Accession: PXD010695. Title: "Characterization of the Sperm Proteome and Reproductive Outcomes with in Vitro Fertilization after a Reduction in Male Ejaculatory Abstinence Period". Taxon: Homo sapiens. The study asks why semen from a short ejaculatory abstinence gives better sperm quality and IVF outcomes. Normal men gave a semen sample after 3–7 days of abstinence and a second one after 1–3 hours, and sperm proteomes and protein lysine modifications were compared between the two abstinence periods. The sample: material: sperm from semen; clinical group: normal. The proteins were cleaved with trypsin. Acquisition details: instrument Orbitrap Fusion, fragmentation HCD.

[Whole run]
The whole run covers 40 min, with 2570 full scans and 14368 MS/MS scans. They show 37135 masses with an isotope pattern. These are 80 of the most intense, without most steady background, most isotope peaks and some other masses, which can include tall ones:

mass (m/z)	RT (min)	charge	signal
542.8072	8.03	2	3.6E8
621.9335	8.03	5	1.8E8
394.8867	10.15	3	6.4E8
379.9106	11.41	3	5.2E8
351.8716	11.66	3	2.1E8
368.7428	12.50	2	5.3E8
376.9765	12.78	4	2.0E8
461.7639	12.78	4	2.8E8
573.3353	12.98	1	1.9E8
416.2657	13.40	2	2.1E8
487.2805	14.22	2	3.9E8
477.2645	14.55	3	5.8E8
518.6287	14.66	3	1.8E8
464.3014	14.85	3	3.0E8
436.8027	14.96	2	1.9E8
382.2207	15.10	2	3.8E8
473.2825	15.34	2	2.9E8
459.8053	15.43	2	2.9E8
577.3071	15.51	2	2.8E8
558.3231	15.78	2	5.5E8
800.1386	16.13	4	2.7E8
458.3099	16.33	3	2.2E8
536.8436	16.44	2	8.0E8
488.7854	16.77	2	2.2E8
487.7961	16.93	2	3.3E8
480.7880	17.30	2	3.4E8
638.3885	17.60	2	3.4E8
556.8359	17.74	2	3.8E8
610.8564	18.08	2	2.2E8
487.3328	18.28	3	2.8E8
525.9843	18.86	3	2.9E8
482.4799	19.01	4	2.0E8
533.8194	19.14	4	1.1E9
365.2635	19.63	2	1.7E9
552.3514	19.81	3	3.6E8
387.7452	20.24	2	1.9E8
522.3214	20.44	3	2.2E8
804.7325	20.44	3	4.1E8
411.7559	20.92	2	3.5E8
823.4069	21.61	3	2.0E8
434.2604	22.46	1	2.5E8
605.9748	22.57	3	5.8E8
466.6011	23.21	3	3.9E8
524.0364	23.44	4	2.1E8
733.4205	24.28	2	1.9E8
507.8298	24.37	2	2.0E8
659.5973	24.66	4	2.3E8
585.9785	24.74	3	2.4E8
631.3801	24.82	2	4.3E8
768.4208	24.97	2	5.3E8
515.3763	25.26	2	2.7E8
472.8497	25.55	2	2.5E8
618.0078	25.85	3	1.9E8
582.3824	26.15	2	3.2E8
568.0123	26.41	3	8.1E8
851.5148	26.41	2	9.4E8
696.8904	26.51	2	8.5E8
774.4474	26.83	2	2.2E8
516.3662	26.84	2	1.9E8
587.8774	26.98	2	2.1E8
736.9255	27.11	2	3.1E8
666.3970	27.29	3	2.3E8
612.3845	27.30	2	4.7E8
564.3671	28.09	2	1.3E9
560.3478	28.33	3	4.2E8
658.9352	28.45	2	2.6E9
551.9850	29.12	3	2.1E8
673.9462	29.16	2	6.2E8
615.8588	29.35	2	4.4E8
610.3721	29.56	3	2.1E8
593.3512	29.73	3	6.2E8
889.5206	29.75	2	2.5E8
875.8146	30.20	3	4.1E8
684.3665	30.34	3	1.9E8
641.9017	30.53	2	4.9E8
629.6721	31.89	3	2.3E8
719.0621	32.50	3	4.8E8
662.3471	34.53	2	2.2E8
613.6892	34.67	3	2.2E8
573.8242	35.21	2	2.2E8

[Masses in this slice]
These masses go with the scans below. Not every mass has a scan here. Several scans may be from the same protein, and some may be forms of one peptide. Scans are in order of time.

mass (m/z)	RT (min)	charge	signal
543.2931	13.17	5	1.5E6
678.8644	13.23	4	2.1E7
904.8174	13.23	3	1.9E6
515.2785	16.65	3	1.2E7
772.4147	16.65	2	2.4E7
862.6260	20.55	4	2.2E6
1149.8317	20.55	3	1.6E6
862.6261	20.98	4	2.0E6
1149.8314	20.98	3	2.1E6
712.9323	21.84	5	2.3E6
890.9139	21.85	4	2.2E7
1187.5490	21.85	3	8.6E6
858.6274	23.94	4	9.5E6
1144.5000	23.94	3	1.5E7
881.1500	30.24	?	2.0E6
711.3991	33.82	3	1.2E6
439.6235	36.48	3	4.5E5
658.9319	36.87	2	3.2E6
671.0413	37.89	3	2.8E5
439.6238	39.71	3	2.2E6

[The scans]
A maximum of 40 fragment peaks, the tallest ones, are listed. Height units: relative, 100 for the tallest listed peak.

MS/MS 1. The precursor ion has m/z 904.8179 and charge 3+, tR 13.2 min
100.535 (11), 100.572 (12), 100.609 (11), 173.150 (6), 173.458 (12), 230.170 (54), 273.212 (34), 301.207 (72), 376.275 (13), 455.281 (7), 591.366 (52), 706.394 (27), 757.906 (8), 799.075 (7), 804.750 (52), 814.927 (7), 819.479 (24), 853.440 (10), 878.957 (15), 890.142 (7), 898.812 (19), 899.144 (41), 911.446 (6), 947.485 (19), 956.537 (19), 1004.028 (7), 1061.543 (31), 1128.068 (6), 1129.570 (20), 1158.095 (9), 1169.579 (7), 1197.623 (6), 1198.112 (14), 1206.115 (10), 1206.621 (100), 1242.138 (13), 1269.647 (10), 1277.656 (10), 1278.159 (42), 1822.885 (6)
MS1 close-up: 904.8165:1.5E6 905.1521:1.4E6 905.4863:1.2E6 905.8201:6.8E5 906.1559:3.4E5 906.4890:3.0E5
Peak annotations: 376.275 y1 | 591.366 y3 | 706.394 y4 | 819.479 y5 | 956.537 y6 | 1158.095 y16++ | 1206.621 y17++ | 804.750 y17+++ | 301.207 b1 | 455.281 b3 | 757.906 b10++ | 814.927 b11++ | 878.957 b12++ | 947.485 b13++ | 1004.028 b14++ | 1061.543 b15++ | 1197.623 y17-H2O++ | 1198.112 y17-NH3++ | 273.212 a1 | 898.812 precursor-H2O+++ | 899.144 precursor-NH3+++ | 230.170 whole tag
Possible identities:
1. (+229.16)-APGPSTC(+57.02)QK(+229.16)ENQHLDSQK(+229.16) (99%)

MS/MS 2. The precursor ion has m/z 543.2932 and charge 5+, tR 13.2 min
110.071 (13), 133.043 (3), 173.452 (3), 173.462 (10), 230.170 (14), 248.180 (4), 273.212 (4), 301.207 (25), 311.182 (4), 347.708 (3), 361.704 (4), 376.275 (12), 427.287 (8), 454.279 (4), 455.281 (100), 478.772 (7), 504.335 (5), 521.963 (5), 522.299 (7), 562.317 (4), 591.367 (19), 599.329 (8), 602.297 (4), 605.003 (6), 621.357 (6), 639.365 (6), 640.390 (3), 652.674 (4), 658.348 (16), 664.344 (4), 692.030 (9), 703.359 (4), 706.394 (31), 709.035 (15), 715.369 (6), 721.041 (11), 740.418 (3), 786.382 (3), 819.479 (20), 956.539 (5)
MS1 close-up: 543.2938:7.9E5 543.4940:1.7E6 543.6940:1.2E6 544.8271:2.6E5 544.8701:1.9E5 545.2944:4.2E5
Same neutral mass as scan 1, at another charge and at about the same time. Shared peaks include scan 1's b1, b3, y1, y3, y4, y5 and y6.
Peak annotations: 376.275 y1 | 504.335 y2 | 591.367 y3 | 706.394 y4 | 819.479 y5 | 956.539 y6 | 478.772 y6++ | 664.344 y9++ | 562.317 y10+++ | 605.003 y11+++ | 658.348 y12+++ | 692.030 y13+++ | 721.041 y14+++ | 301.207 b1 | 455.281 b3 | 639.365 b5 | 740.418 b6 | 621.357 b5-H2O | 273.212 a1 | 427.287 a3 | 110.071 immonium H | 133.043 immonium C(cam) | 230.170 whole tag
Possible identities:
1. (+229.16)-APGPSTC(+57.02)QK(+229.16)ENQHLDSQK(+229.16) (99%)

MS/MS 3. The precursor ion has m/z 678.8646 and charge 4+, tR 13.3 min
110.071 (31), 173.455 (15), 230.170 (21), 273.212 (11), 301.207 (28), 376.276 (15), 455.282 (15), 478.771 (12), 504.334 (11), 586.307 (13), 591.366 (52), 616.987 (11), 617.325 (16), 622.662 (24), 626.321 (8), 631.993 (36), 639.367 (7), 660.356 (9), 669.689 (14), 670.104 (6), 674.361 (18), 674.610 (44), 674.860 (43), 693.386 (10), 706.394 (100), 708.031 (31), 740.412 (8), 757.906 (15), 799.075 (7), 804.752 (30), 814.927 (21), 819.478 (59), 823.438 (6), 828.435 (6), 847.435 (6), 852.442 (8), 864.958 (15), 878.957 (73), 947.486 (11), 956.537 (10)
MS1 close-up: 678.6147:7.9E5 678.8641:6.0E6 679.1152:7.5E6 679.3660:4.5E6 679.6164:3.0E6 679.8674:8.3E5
Same neutral mass as scan 2, in a different charge state and at about the same time. Shared peaks include scan 2's b6, y1, y2, y3, y4, y5, y6 and y6++.
Peak annotations: 376.276 y1 | 504.334 y2 | 591.366 y3 | 706.394 y4 | 819.478 y5 | 956.537 y6 | 478.771 y6++ | 804.752 y17+++ | 301.207 b1 | 455.282 b3 | 639.367 b5 | 740.412 b6 | 693.386 b9++ | 757.906 b10++ | 814.927 b11++ | 878.957 b12++ | 947.486 b13++ | 631.993 b13+++ | 669.689 b14+++ | 708.031 b15+++ | 273.212 a1 | 674.361 precursor-H2O++++ | 674.610 precursor-NH3++++ | 110.071 immonium H | 230.170 whole tag | 674.860 precursor-NH3++++ isotope
Possible identities:
1. (+229.16)-APGPSTC(+57.02)QK(+229.16)ENQHLDSQK(+229.16) (99%)

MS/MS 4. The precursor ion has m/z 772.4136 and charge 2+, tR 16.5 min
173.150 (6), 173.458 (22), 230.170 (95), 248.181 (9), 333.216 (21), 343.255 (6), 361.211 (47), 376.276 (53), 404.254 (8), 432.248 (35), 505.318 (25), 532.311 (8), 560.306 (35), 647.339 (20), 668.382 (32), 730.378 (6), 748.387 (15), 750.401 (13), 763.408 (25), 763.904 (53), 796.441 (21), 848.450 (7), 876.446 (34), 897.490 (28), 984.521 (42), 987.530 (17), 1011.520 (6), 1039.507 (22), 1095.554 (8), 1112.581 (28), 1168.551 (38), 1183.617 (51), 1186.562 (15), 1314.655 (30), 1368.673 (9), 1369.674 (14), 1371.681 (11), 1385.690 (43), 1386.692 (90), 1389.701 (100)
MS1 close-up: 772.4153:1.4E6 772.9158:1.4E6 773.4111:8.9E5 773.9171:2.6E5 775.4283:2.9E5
Peak annotations: 376.276 y1 | 505.318 y2 | 668.382 y3 | 796.441 y4 | 897.490 y5 | 984.521 y6 | 1112.581 y7 | 1183.617 y8 | 361.211 b1 | 432.248 b2 | 560.306 b3 | 647.339 b4 | 748.387 b5 | 876.446 b6 | 1039.507 b7 | 1168.551 b8 | 1095.554 y7-NH3 | 730.378 b5-H2O | 333.216 a1 | 404.254 a2 | 532.311 a3 | 848.450 a6 | 1011.520 a7 | 763.408 precursor-H2O++ | 763.904 precursor-NH3++ | 230.170 whole tag
Possible identities:
1. (+229.16)-MAQSTQYEK(+229.16) (99%)

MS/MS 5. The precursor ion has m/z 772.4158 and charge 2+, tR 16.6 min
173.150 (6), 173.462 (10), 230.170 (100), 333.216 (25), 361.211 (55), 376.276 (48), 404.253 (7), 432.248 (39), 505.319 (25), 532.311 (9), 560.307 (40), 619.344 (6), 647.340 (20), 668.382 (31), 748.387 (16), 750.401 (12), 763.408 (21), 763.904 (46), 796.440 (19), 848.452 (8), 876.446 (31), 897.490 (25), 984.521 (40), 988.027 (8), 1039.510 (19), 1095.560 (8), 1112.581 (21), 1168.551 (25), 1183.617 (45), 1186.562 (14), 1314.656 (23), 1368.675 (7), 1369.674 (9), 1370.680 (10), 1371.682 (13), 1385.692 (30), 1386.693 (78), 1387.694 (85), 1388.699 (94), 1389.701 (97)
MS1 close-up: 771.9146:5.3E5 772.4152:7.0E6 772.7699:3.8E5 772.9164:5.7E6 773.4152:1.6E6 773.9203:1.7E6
Same precursor as scan 4 and at about the same time. Shared peaks include that scan's y1, y2, y3, y4, y5, y6, y7 and y8.
Peak annotations: 376.276 y1 | 505.319 y2 | 668.382 y3 | 796.440 y4 | 897.490 y5 | 984.521 y6 | 1112.581 y7 | 1183.617 y8 | 361.211 b1 | 432.248 b2 | 560.307 b3 | 647.340 b4 | 748.387 b5 | 876.446 b6 | 1039.510 b7 | 1168.551 b8 | 1095.560 y7-NH3 | 333.216 a1 | 404.253 a2 | 532.311 a3 | 619.344 a4 | 848.452 a6 | 763.408 precursor-H2O++ | 763.904 precursor-NH3++ | 230.170 whole tag
Possible identities:
1. (+229.16)-MAQSTQYEK(+229.16) (99%)

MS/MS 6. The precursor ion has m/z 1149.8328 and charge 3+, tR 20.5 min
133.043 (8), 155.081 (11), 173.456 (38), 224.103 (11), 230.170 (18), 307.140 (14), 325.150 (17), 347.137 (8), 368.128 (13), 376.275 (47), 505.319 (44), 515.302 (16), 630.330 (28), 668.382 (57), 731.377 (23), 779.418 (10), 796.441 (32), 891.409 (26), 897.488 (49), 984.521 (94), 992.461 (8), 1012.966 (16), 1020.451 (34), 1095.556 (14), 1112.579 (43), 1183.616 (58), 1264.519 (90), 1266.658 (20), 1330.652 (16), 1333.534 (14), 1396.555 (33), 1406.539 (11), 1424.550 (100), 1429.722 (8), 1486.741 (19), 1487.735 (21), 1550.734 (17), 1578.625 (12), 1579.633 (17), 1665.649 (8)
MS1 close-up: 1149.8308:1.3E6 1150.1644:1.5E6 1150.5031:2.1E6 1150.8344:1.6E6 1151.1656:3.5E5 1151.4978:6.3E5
Relative to scan 5, this peptide measures about 1903.66 Da heavier. Shared peaks include scan 5's y1, y2, y3, y4, y5, y6, y7 and y8.
Peak annotations: 376.275 y1 | 505.319 y2 | 668.382 y3 | 796.441 y4 | 897.488 y5 | 984.521 y6 | 1112.579 y7 | 1183.616 y8 | 1330.652 y9 | 1550.734 y11 | 515.302 b2 | 630.330 b3 | 731.377 b4 | 891.409 b5 | 1020.451 b6 | 1264.519 b8 | 1424.550 b9 | 1578.625 b11 | 1665.649 b12 | 779.418 y4-NH3 | 1095.556 y7-NH3 | 1266.658 y9-CH4SO | 1429.722 y10-CH4SO | 1486.741 y11-CH4SO | 1406.539 b9-H2O | 992.461 a6 | 1396.555 a9 | 155.081 PG internal | 347.137 M(+15.99)AQ internal | 368.128 GYM(+15.99) internal | 133.043 immonium C(cam) | 230.170 whole tag | 1487.735 y11-CH4SO isotope | 1579.633 b11 isotope
Possible identities:
1. (+229.16)-GK(+100.02)DTC(+57.02)EEDC(+57.02)PGSTMGYM(+15.99)AQSTQYEK(+229.16) (90%)

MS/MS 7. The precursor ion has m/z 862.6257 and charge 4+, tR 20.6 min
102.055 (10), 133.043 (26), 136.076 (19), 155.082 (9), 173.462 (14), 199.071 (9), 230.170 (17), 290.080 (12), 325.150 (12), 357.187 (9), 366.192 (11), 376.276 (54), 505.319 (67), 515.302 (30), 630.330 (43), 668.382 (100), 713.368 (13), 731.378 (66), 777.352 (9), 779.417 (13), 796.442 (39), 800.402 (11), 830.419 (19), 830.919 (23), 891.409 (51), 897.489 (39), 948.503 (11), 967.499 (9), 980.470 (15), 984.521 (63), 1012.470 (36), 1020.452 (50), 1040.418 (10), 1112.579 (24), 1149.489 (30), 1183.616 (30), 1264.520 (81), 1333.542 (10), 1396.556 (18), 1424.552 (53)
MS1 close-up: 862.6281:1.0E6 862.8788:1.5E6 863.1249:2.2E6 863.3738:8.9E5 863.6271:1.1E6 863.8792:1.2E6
Peak annotations: 376.276 y1 | 505.319 y2 | 668.382 y3 | 796.442 y4 | 897.489 y5 | 984.521 y6 | 1112.579 y7 | 1183.616 y8 | 1012.470 y16++ | 515.302 b2 | 630.330 b3 | 731.378 b4 | 366.192 b4++ | 891.409 b5 | 1020.452 b6 | 1149.489 b7 | 1264.520 b8 | 1424.552 b9 | 779.417 y4-NH3 | 967.499 y6-NH3 | 980.470 y16-CH4SO++ | 713.368 b4-H2O | 357.187 b4-H2O++ | 1396.556 a9 | 155.082 PG internal | 290.080 C(+57.02)E internal | 102.055 immonium E | 133.043 immonium C(cam) | 136.076 immonium Y | 230.170 whole tag
Possible identities:
1. (+229.16)-GK(+100.02)DTC(+57.02)EEDC(+57.02)PGSTM(+15.99)GYMAQSTQYEK(+229.16) (50%)
2. (+229.16)-GK(+100.02)DTC(+57.02)EEDC(+57.02)PGSTMGYM(+15.99)AQSTQYEK(+229.16) (40%)
The site of the modification is ambiguous.

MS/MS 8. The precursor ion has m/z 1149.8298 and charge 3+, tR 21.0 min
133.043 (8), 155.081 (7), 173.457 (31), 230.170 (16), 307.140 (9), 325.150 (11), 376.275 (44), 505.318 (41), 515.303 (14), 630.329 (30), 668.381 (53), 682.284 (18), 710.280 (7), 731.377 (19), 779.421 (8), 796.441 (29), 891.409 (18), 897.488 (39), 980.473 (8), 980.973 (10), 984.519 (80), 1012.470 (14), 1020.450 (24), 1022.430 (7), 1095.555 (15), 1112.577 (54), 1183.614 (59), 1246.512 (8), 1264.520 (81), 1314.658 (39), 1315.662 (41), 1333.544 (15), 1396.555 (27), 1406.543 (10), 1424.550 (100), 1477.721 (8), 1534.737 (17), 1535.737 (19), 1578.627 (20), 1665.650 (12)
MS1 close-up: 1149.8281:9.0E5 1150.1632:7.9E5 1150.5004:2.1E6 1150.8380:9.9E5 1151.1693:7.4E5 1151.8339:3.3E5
Same precursor as scan 6. A modification may sit on another residue here, which would move the fragments between the two sites. Recurring here: that scan's y1, y2, y3, y4, y5, y6, y7 and y8.
Peak annotations: 376.275 y1 | 505.318 y2 | 668.381 y3 | 796.441 y4 | 897.488 y5 | 984.519 y6 | 1112.577 y7 | 1183.614 y8 | 1314.658 y9 | 1477.721 y10 | 1534.737 y11 | 1012.470 y16++ | 515.303 b2 | 630.329 b3 | 731.377 b4 | 891.409 b5 | 1020.450 b6 | 1264.520 b8 | 1424.550 b9 | 1578.627 b11 | 1665.650 b12 | 779.421 y4-NH3 | 1095.555 y7-NH3 | 980.473 y16-CH4SO++ | 1246.512 b8-H2O | 1406.543 b9-H2O | 1396.555 a9 | 155.081 PG internal | 133.043 immonium C(cam) | 230.170 whole tag | 980.973 y16-CH4SO++ isotope | 1315.662 y9 isotope | 1535.737 y11 isotope
Possible identities:
1. (+229.16)-GK(+100.02)DTC(+57.02)EEDC(+57.02)PGSTM(+15.99)GYMAQSTQYEK(+229.16) (90%)

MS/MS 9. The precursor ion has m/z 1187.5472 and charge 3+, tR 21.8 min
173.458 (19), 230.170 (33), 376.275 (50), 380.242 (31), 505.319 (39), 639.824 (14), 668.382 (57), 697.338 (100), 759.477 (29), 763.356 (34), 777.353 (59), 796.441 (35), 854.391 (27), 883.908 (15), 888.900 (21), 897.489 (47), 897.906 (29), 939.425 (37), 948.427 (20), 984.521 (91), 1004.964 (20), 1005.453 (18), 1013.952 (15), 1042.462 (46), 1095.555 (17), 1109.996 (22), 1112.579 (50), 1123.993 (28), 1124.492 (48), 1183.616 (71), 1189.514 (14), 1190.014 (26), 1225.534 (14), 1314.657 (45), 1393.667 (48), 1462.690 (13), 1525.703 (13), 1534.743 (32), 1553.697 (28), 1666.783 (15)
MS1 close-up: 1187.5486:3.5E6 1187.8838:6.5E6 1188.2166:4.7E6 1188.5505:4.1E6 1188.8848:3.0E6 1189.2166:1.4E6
Against scan 5, the neutral mass is about 2016.80 Da heavier. Recurring here: that scan's y1, y2, y3, y4, y5, y6, y7 and y8.
Peak annotations: 376.275 y1 | 505.319 y2 | 668.382 y3 | 796.441 y4 | 897.489 y5 | 984.521 y6 | 1112.579 y7 | 1183.616 y8 | 1314.657 y9 | 1534.743 y11 | 759.477 b3 | 380.242 b3++ | 639.824 b7++ | 1393.667 b8 | 697.338 b8++ | 1553.697 b9 | 777.353 b9++ | 854.391 b11++ | 897.906 b12++ | 948.427 b13++ | 1013.952 b14++ | 1042.462 b15++ | 1123.993 b16++ | 1189.514 b17++ | 1095.555 y7-NH3 | 888.900 b12-H2O++ | 939.425 b13-H2O++ | 1525.703 a9 | 230.170 whole tag | 1124.492 b16++ isotope | 1190.014 b17++ isotope
Possible identities:
1. (+229.16)-GK(+229.16)DTC(+57.02)EEDC(+57.02)PGSTMGYMAQSTQYEK(+229.16) (99%)

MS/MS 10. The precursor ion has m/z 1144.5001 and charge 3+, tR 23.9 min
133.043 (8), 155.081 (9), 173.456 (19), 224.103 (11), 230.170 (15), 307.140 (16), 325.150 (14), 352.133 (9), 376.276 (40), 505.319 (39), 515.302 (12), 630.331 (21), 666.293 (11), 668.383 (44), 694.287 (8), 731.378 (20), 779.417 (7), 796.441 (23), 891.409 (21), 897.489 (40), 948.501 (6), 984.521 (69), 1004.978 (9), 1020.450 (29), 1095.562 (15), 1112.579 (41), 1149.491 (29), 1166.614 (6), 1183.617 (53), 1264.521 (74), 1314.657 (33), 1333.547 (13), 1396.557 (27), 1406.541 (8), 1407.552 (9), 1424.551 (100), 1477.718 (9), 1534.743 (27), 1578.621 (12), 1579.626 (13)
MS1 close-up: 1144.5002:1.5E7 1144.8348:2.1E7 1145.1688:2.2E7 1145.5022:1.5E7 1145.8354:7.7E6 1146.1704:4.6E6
Compared with scan 8, this peptide measures about 15.99 Da lighter. Shared peaks include that scan's y4, y5, y6, y7, y8, y9, y10 and y11.
Peak annotations: 376.276 y1 | 505.319 y2 | 668.383 y3 | 796.441 y4 | 897.489 y5 | 984.521 y6 | 1112.579 y7 | 1183.617 y8 | 1314.657 y9 | 1477.718 y10 | 1534.743 y11 | 515.302 b2 | 630.331 b3 | 731.378 b4 | 891.409 b5 | 1020.450 b6 | 1149.491 b7 | 1264.521 b8 | 1424.551 b9 | 1578.621 b11 | 779.417 y4-NH3 | 1095.562 y7-NH3 | 1406.541 b9-H2O | 1396.557 a9 | 155.081 PG internal | 352.133 MGY internal | 133.043 immonium C(cam) | 230.170 whole tag | 1407.552 b9-H2O isotope | 1579.626 b11 isotope
Possible identities:
1. (+229.16)-GK(+100.02)DTC(+57.02)EEDC(+57.02)PGSTMGYMAQSTQYEK(+229.16) (90%)

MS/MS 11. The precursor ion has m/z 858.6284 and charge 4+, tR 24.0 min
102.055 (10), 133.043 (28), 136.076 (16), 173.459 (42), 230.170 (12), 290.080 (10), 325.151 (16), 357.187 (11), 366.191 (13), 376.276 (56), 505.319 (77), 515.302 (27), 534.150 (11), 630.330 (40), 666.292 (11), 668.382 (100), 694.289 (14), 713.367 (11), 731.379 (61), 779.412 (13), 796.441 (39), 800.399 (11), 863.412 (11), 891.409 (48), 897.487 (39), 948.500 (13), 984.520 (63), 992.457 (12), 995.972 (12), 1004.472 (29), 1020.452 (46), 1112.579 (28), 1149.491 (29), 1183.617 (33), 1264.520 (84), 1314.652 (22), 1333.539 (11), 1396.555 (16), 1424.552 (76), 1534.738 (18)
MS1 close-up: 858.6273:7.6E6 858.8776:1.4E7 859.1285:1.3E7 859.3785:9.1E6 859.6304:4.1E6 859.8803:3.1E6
The same neutral mass as scan 10, in a different charge state and at about the same time. Recurring here: that scan's y3, y4, y5, y6, y7, y8, y9 and y11.
Peak annotations: 376.276 y1 | 505.319 y2 | 668.382 y3 | 796.441 y4 | 897.487 y5 | 984.520 y6 | 1112.579 y7 | 1183.617 y8 | 1314.652 y9 | 1534.738 y11 | 1004.472 y16++ | 515.302 b2 | 630.330 b3 | 731.379 b4 | 366.191 b4++ | 891.409 b5 | 1020.452 b6 | 1149.491 b7 | 1264.520 b8 | 1424.552 b9 | 779.412 y4-NH3 | 713.367 b4-H2O | 357.187 b4-H2O++ | 863.412 a5 | 992.457 a6 | 1396.555 a9 | 290.080 C(+57.02)E internal | 534.150 C(+57.02)EED internal | 102.055 immonium E | 133.043 immonium C(cam) | 136.076 immonium Y | 230.170 whole tag
Possible identities:
1. (+229.16)-GK(+100.02)DTC(+57.02)EEDC(+57.02)PGSTMGYMAQSTQYEK(+229.16) (90%)

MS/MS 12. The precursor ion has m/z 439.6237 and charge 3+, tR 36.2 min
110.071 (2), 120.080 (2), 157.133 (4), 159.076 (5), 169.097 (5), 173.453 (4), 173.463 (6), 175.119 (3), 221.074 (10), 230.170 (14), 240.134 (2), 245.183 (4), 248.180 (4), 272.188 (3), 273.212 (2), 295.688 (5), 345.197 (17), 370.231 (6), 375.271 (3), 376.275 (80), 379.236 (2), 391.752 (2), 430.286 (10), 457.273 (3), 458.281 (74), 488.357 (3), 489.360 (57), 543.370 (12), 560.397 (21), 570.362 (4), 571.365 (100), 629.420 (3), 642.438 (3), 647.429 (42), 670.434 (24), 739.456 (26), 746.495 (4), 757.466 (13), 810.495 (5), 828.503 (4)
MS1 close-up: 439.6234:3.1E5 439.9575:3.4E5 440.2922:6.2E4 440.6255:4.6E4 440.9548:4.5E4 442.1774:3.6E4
Peak annotations: 376.275 y1 | 489.360 y2 | 245.183 y2++ | 560.397 y3 | 647.429 y4 | 746.495 y5 | 345.197 b1 | 458.281 b2 | 571.365 b3 | 670.434 b4 | 757.466 b5 | 828.503 b6 | 272.188 y3-NH3++ | 629.420 y4-H2O | 739.456 b5-H2O | 810.495 b6-H2O | 543.370 a3 | 642.438 a4 | 159.076 SA internal | 230.170 whole tag
Possible identities:
1. (+229.16)-DLIVSALK(+229.16) (99%)

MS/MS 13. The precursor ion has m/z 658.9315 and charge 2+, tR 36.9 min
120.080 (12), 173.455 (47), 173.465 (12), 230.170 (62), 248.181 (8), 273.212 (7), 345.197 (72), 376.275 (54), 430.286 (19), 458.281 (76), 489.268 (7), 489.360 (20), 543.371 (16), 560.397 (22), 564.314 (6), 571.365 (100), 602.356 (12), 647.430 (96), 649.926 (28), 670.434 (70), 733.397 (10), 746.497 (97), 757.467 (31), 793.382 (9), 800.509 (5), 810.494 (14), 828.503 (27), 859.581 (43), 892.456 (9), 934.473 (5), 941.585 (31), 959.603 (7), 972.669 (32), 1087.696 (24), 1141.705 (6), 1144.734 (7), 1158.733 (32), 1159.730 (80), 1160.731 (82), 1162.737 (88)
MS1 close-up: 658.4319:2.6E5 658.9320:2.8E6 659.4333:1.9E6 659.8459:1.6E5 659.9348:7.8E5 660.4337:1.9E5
The same neutral mass as scan 12, in a different charge state. The peaks in common include scan 12's b4, b5, b6, y1, y2, y3, y4 and y5.
Peak annotations: 376.275 y1 | 489.360 y2 | 560.397 y3 | 647.430 y4 | 746.497 y5 | 859.581 y6 | 972.669 y7 | 345.197 b1 | 458.281 b2 | 571.365 b3 | 670.434 b4 | 757.467 b5 | 828.503 b6 | 941.585 b7 | 810.494 b6-H2O | 430.286 a2 | 543.371 a3 | 800.509 a6 | 649.926 precursor-H2O++ | 230.170 whole tag
Possible identities:
1. (+229.16)-DLIVSALK(+229.16) (99%)

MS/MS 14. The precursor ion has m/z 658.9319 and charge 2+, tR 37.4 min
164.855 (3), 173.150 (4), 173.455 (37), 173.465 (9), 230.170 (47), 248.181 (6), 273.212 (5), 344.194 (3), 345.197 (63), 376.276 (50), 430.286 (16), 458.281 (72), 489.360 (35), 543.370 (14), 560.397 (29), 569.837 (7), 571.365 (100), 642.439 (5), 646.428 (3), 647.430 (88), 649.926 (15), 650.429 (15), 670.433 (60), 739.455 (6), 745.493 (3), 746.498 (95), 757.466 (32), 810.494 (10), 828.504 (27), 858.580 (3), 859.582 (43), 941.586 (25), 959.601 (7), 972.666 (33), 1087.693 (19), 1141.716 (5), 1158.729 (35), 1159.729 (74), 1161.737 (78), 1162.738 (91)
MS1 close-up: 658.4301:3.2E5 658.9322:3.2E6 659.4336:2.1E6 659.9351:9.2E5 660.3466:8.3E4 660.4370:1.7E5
The same neutral mass as scan 12, in a different charge state. Recurring here: that scan's b4, b5, b6, y1, y2, y3, y4 and y5.
Peak annotations: 376.276 y1 | 489.360 y2 | 560.397 y3 | 647.430 y4 | 746.498 y5 | 859.582 y6 | 972.666 y7 | 345.197 b1 | 458.281 b2 | 571.365 b3 | 670.433 b4 | 757.466 b5 | 828.504 b6 | 941.586 b7 | 739.455 b5-H2O | 810.494 b6-H2O | 543.370 a3 | 642.439 a4 | 649.926 precursor-H2O++ | 230.170 whole tag | 650.429 precursor-H2O++ isotope
Possible identities:
1. (+229.16)-DLIVSALK(+229.16) (99%)

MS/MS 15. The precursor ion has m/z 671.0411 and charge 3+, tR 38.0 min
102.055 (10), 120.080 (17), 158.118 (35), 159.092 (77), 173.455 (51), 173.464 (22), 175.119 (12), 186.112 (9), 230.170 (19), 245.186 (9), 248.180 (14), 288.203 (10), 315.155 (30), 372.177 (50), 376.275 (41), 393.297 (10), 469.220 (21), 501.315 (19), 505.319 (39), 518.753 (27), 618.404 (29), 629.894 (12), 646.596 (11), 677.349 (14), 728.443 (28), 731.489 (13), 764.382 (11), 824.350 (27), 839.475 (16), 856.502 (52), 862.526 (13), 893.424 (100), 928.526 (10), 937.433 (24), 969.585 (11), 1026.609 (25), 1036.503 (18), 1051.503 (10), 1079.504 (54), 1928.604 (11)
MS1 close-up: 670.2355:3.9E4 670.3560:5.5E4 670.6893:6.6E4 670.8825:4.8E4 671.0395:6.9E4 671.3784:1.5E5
Peak annotations: 376.275 y1 | 505.319 y2 | 618.404 y3 | 731.489 y4 | 862.526 y5 | 824.350 b5 | 937.433 b6 | 1036.503 b7 | 230.170 whole tag
Possible identities:
1. (+229.16)-M(+15.99)DMSNIVLMLIQ(+0.98)K(+229.16) (65%)
2. (+229.16)-MDM(+15.99)SNIVLMLIQ(+0.98)K(+229.16) (35%)
The site of the modification is ambiguous.

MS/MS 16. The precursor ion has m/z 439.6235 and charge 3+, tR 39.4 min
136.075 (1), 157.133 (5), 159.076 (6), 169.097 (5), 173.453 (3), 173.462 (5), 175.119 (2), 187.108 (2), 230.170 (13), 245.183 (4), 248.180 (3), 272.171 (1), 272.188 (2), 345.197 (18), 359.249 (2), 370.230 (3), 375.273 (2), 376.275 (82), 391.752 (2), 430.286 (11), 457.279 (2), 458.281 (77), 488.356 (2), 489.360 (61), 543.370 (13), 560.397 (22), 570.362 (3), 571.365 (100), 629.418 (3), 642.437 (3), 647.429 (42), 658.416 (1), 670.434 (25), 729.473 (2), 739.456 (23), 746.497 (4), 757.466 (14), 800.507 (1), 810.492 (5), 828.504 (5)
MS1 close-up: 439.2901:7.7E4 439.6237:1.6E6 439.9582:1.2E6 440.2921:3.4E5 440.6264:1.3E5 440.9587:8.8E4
The same neutral mass as scan 13, in a different charge state, but 3 min later. The peaks in common include scan 13's b4, b5, b6, y1, y2, y3, y4 and y5.
Peak annotations: 376.275 y1 | 489.360 y2 | 245.183 y2++ | 560.397 y3 | 647.429 y4 | 746.497 y5 | 345.197 b1 | 458.281 b2 | 571.365 b3 | 670.434 b4 | 757.466 b5 | 828.504 b6 | 359.249 y1-NH3 | 272.188 y3-NH3++ | 629.418 y4-H2O | 729.473 y5-NH3 | 739.456 b5-H2O | 810.492 b6-H2O | 543.370 a3 | 642.437 a4 | 800.507 a6 | 159.076 SA internal | 169.097 VS-H2O internal | 187.108 VS internal | 230.170 whole tag
Possible identities:
1. (+229.16)-DLIVSALK(+229.16) (99%)

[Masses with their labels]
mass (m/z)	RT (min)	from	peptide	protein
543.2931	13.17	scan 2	(+229.16)-APGPSTC(+57.02)QK(+229.16)ENQHLDSQK(+229.16)	AKAP4
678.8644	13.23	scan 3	(+229.16)-APGPSTC(+57.02)QK(+229.16)ENQHLDSQK(+229.16)	AKAP4
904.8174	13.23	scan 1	(+229.16)-APGPSTC(+57.02)QK(+229.16)ENQHLDSQK(+229.16)	AKAP4
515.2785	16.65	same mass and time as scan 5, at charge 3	(+229.16)-MAQSTQYEK(+229.16)	AKAP4
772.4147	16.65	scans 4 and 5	(+229.16)-MAQSTQYEK(+229.16)	AKAP4
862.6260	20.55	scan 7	(+229.16)-GK(+100.02)DTC(+57.02)EEDC(+57.02)PGSTM(+15.99)GYMAQSTQYEK(+229.16) (site uncertain)	AKAP4
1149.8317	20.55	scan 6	(+229.16)-GK(+100.02)DTC(+57.02)EEDC(+57.02)PGSTMGYM(+15.99)AQSTQYEK(+229.16)	AKAP4
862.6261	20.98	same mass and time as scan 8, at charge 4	(+229.16)-GK(+100.02)DTC(+57.02)EEDC(+57.02)PGSTM(+15.99)GYMAQSTQYEK(+229.16)	AKAP4
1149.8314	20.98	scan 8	(+229.16)-GK(+100.02)DTC(+57.02)EEDC(+57.02)PGSTM(+15.99)GYMAQSTQYEK(+229.16)	AKAP4
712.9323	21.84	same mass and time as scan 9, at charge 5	(+229.16)-GK(+229.16)DTC(+57.02)EEDC(+57.02)PGSTMGYMAQSTQYEK(+229.16)	AKAP4
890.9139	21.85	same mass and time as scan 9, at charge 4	(+229.16)-GK(+229.16)DTC(+57.02)EEDC(+57.02)PGSTMGYMAQSTQYEK(+229.16)	AKAP4
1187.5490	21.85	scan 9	(+229.16)-GK(+229.16)DTC(+57.02)EEDC(+57.02)PGSTMGYMAQSTQYEK(+229.16)	AKAP4
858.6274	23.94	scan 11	(+229.16)-GK(+100.02)DTC(+57.02)EEDC(+57.02)PGSTMGYMAQSTQYEK(+229.16)	AKAP4
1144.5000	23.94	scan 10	(+229.16)-GK(+100.02)DTC(+57.02)EEDC(+57.02)PGSTMGYMAQSTQYEK(+229.16)	AKAP4
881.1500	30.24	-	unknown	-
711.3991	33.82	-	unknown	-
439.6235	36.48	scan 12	(+229.16)-DLIVSALK(+229.16)	AKAP4
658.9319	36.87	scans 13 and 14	(+229.16)-DLIVSALK(+229.16)	AKAP4
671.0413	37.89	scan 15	(+229.16)-M(+15.99)DMSNIVLMLIQ(+0.98)K(+229.16) (site uncertain)	AKAP4
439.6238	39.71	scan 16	(+229.16)-DLIVSALK(+229.16)	AKAP4

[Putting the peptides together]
- Scans 1, 2, 3, 4, 5, 6, 7, 8, 9, 10, 11, 12, 13, 14, 15 and 16: 5 peptides of A-kinase anchor protein 4 (AKAP4, Q5JQC9). These scans cover residues 543-550, 562-586 and 606-636 of its 854 residues.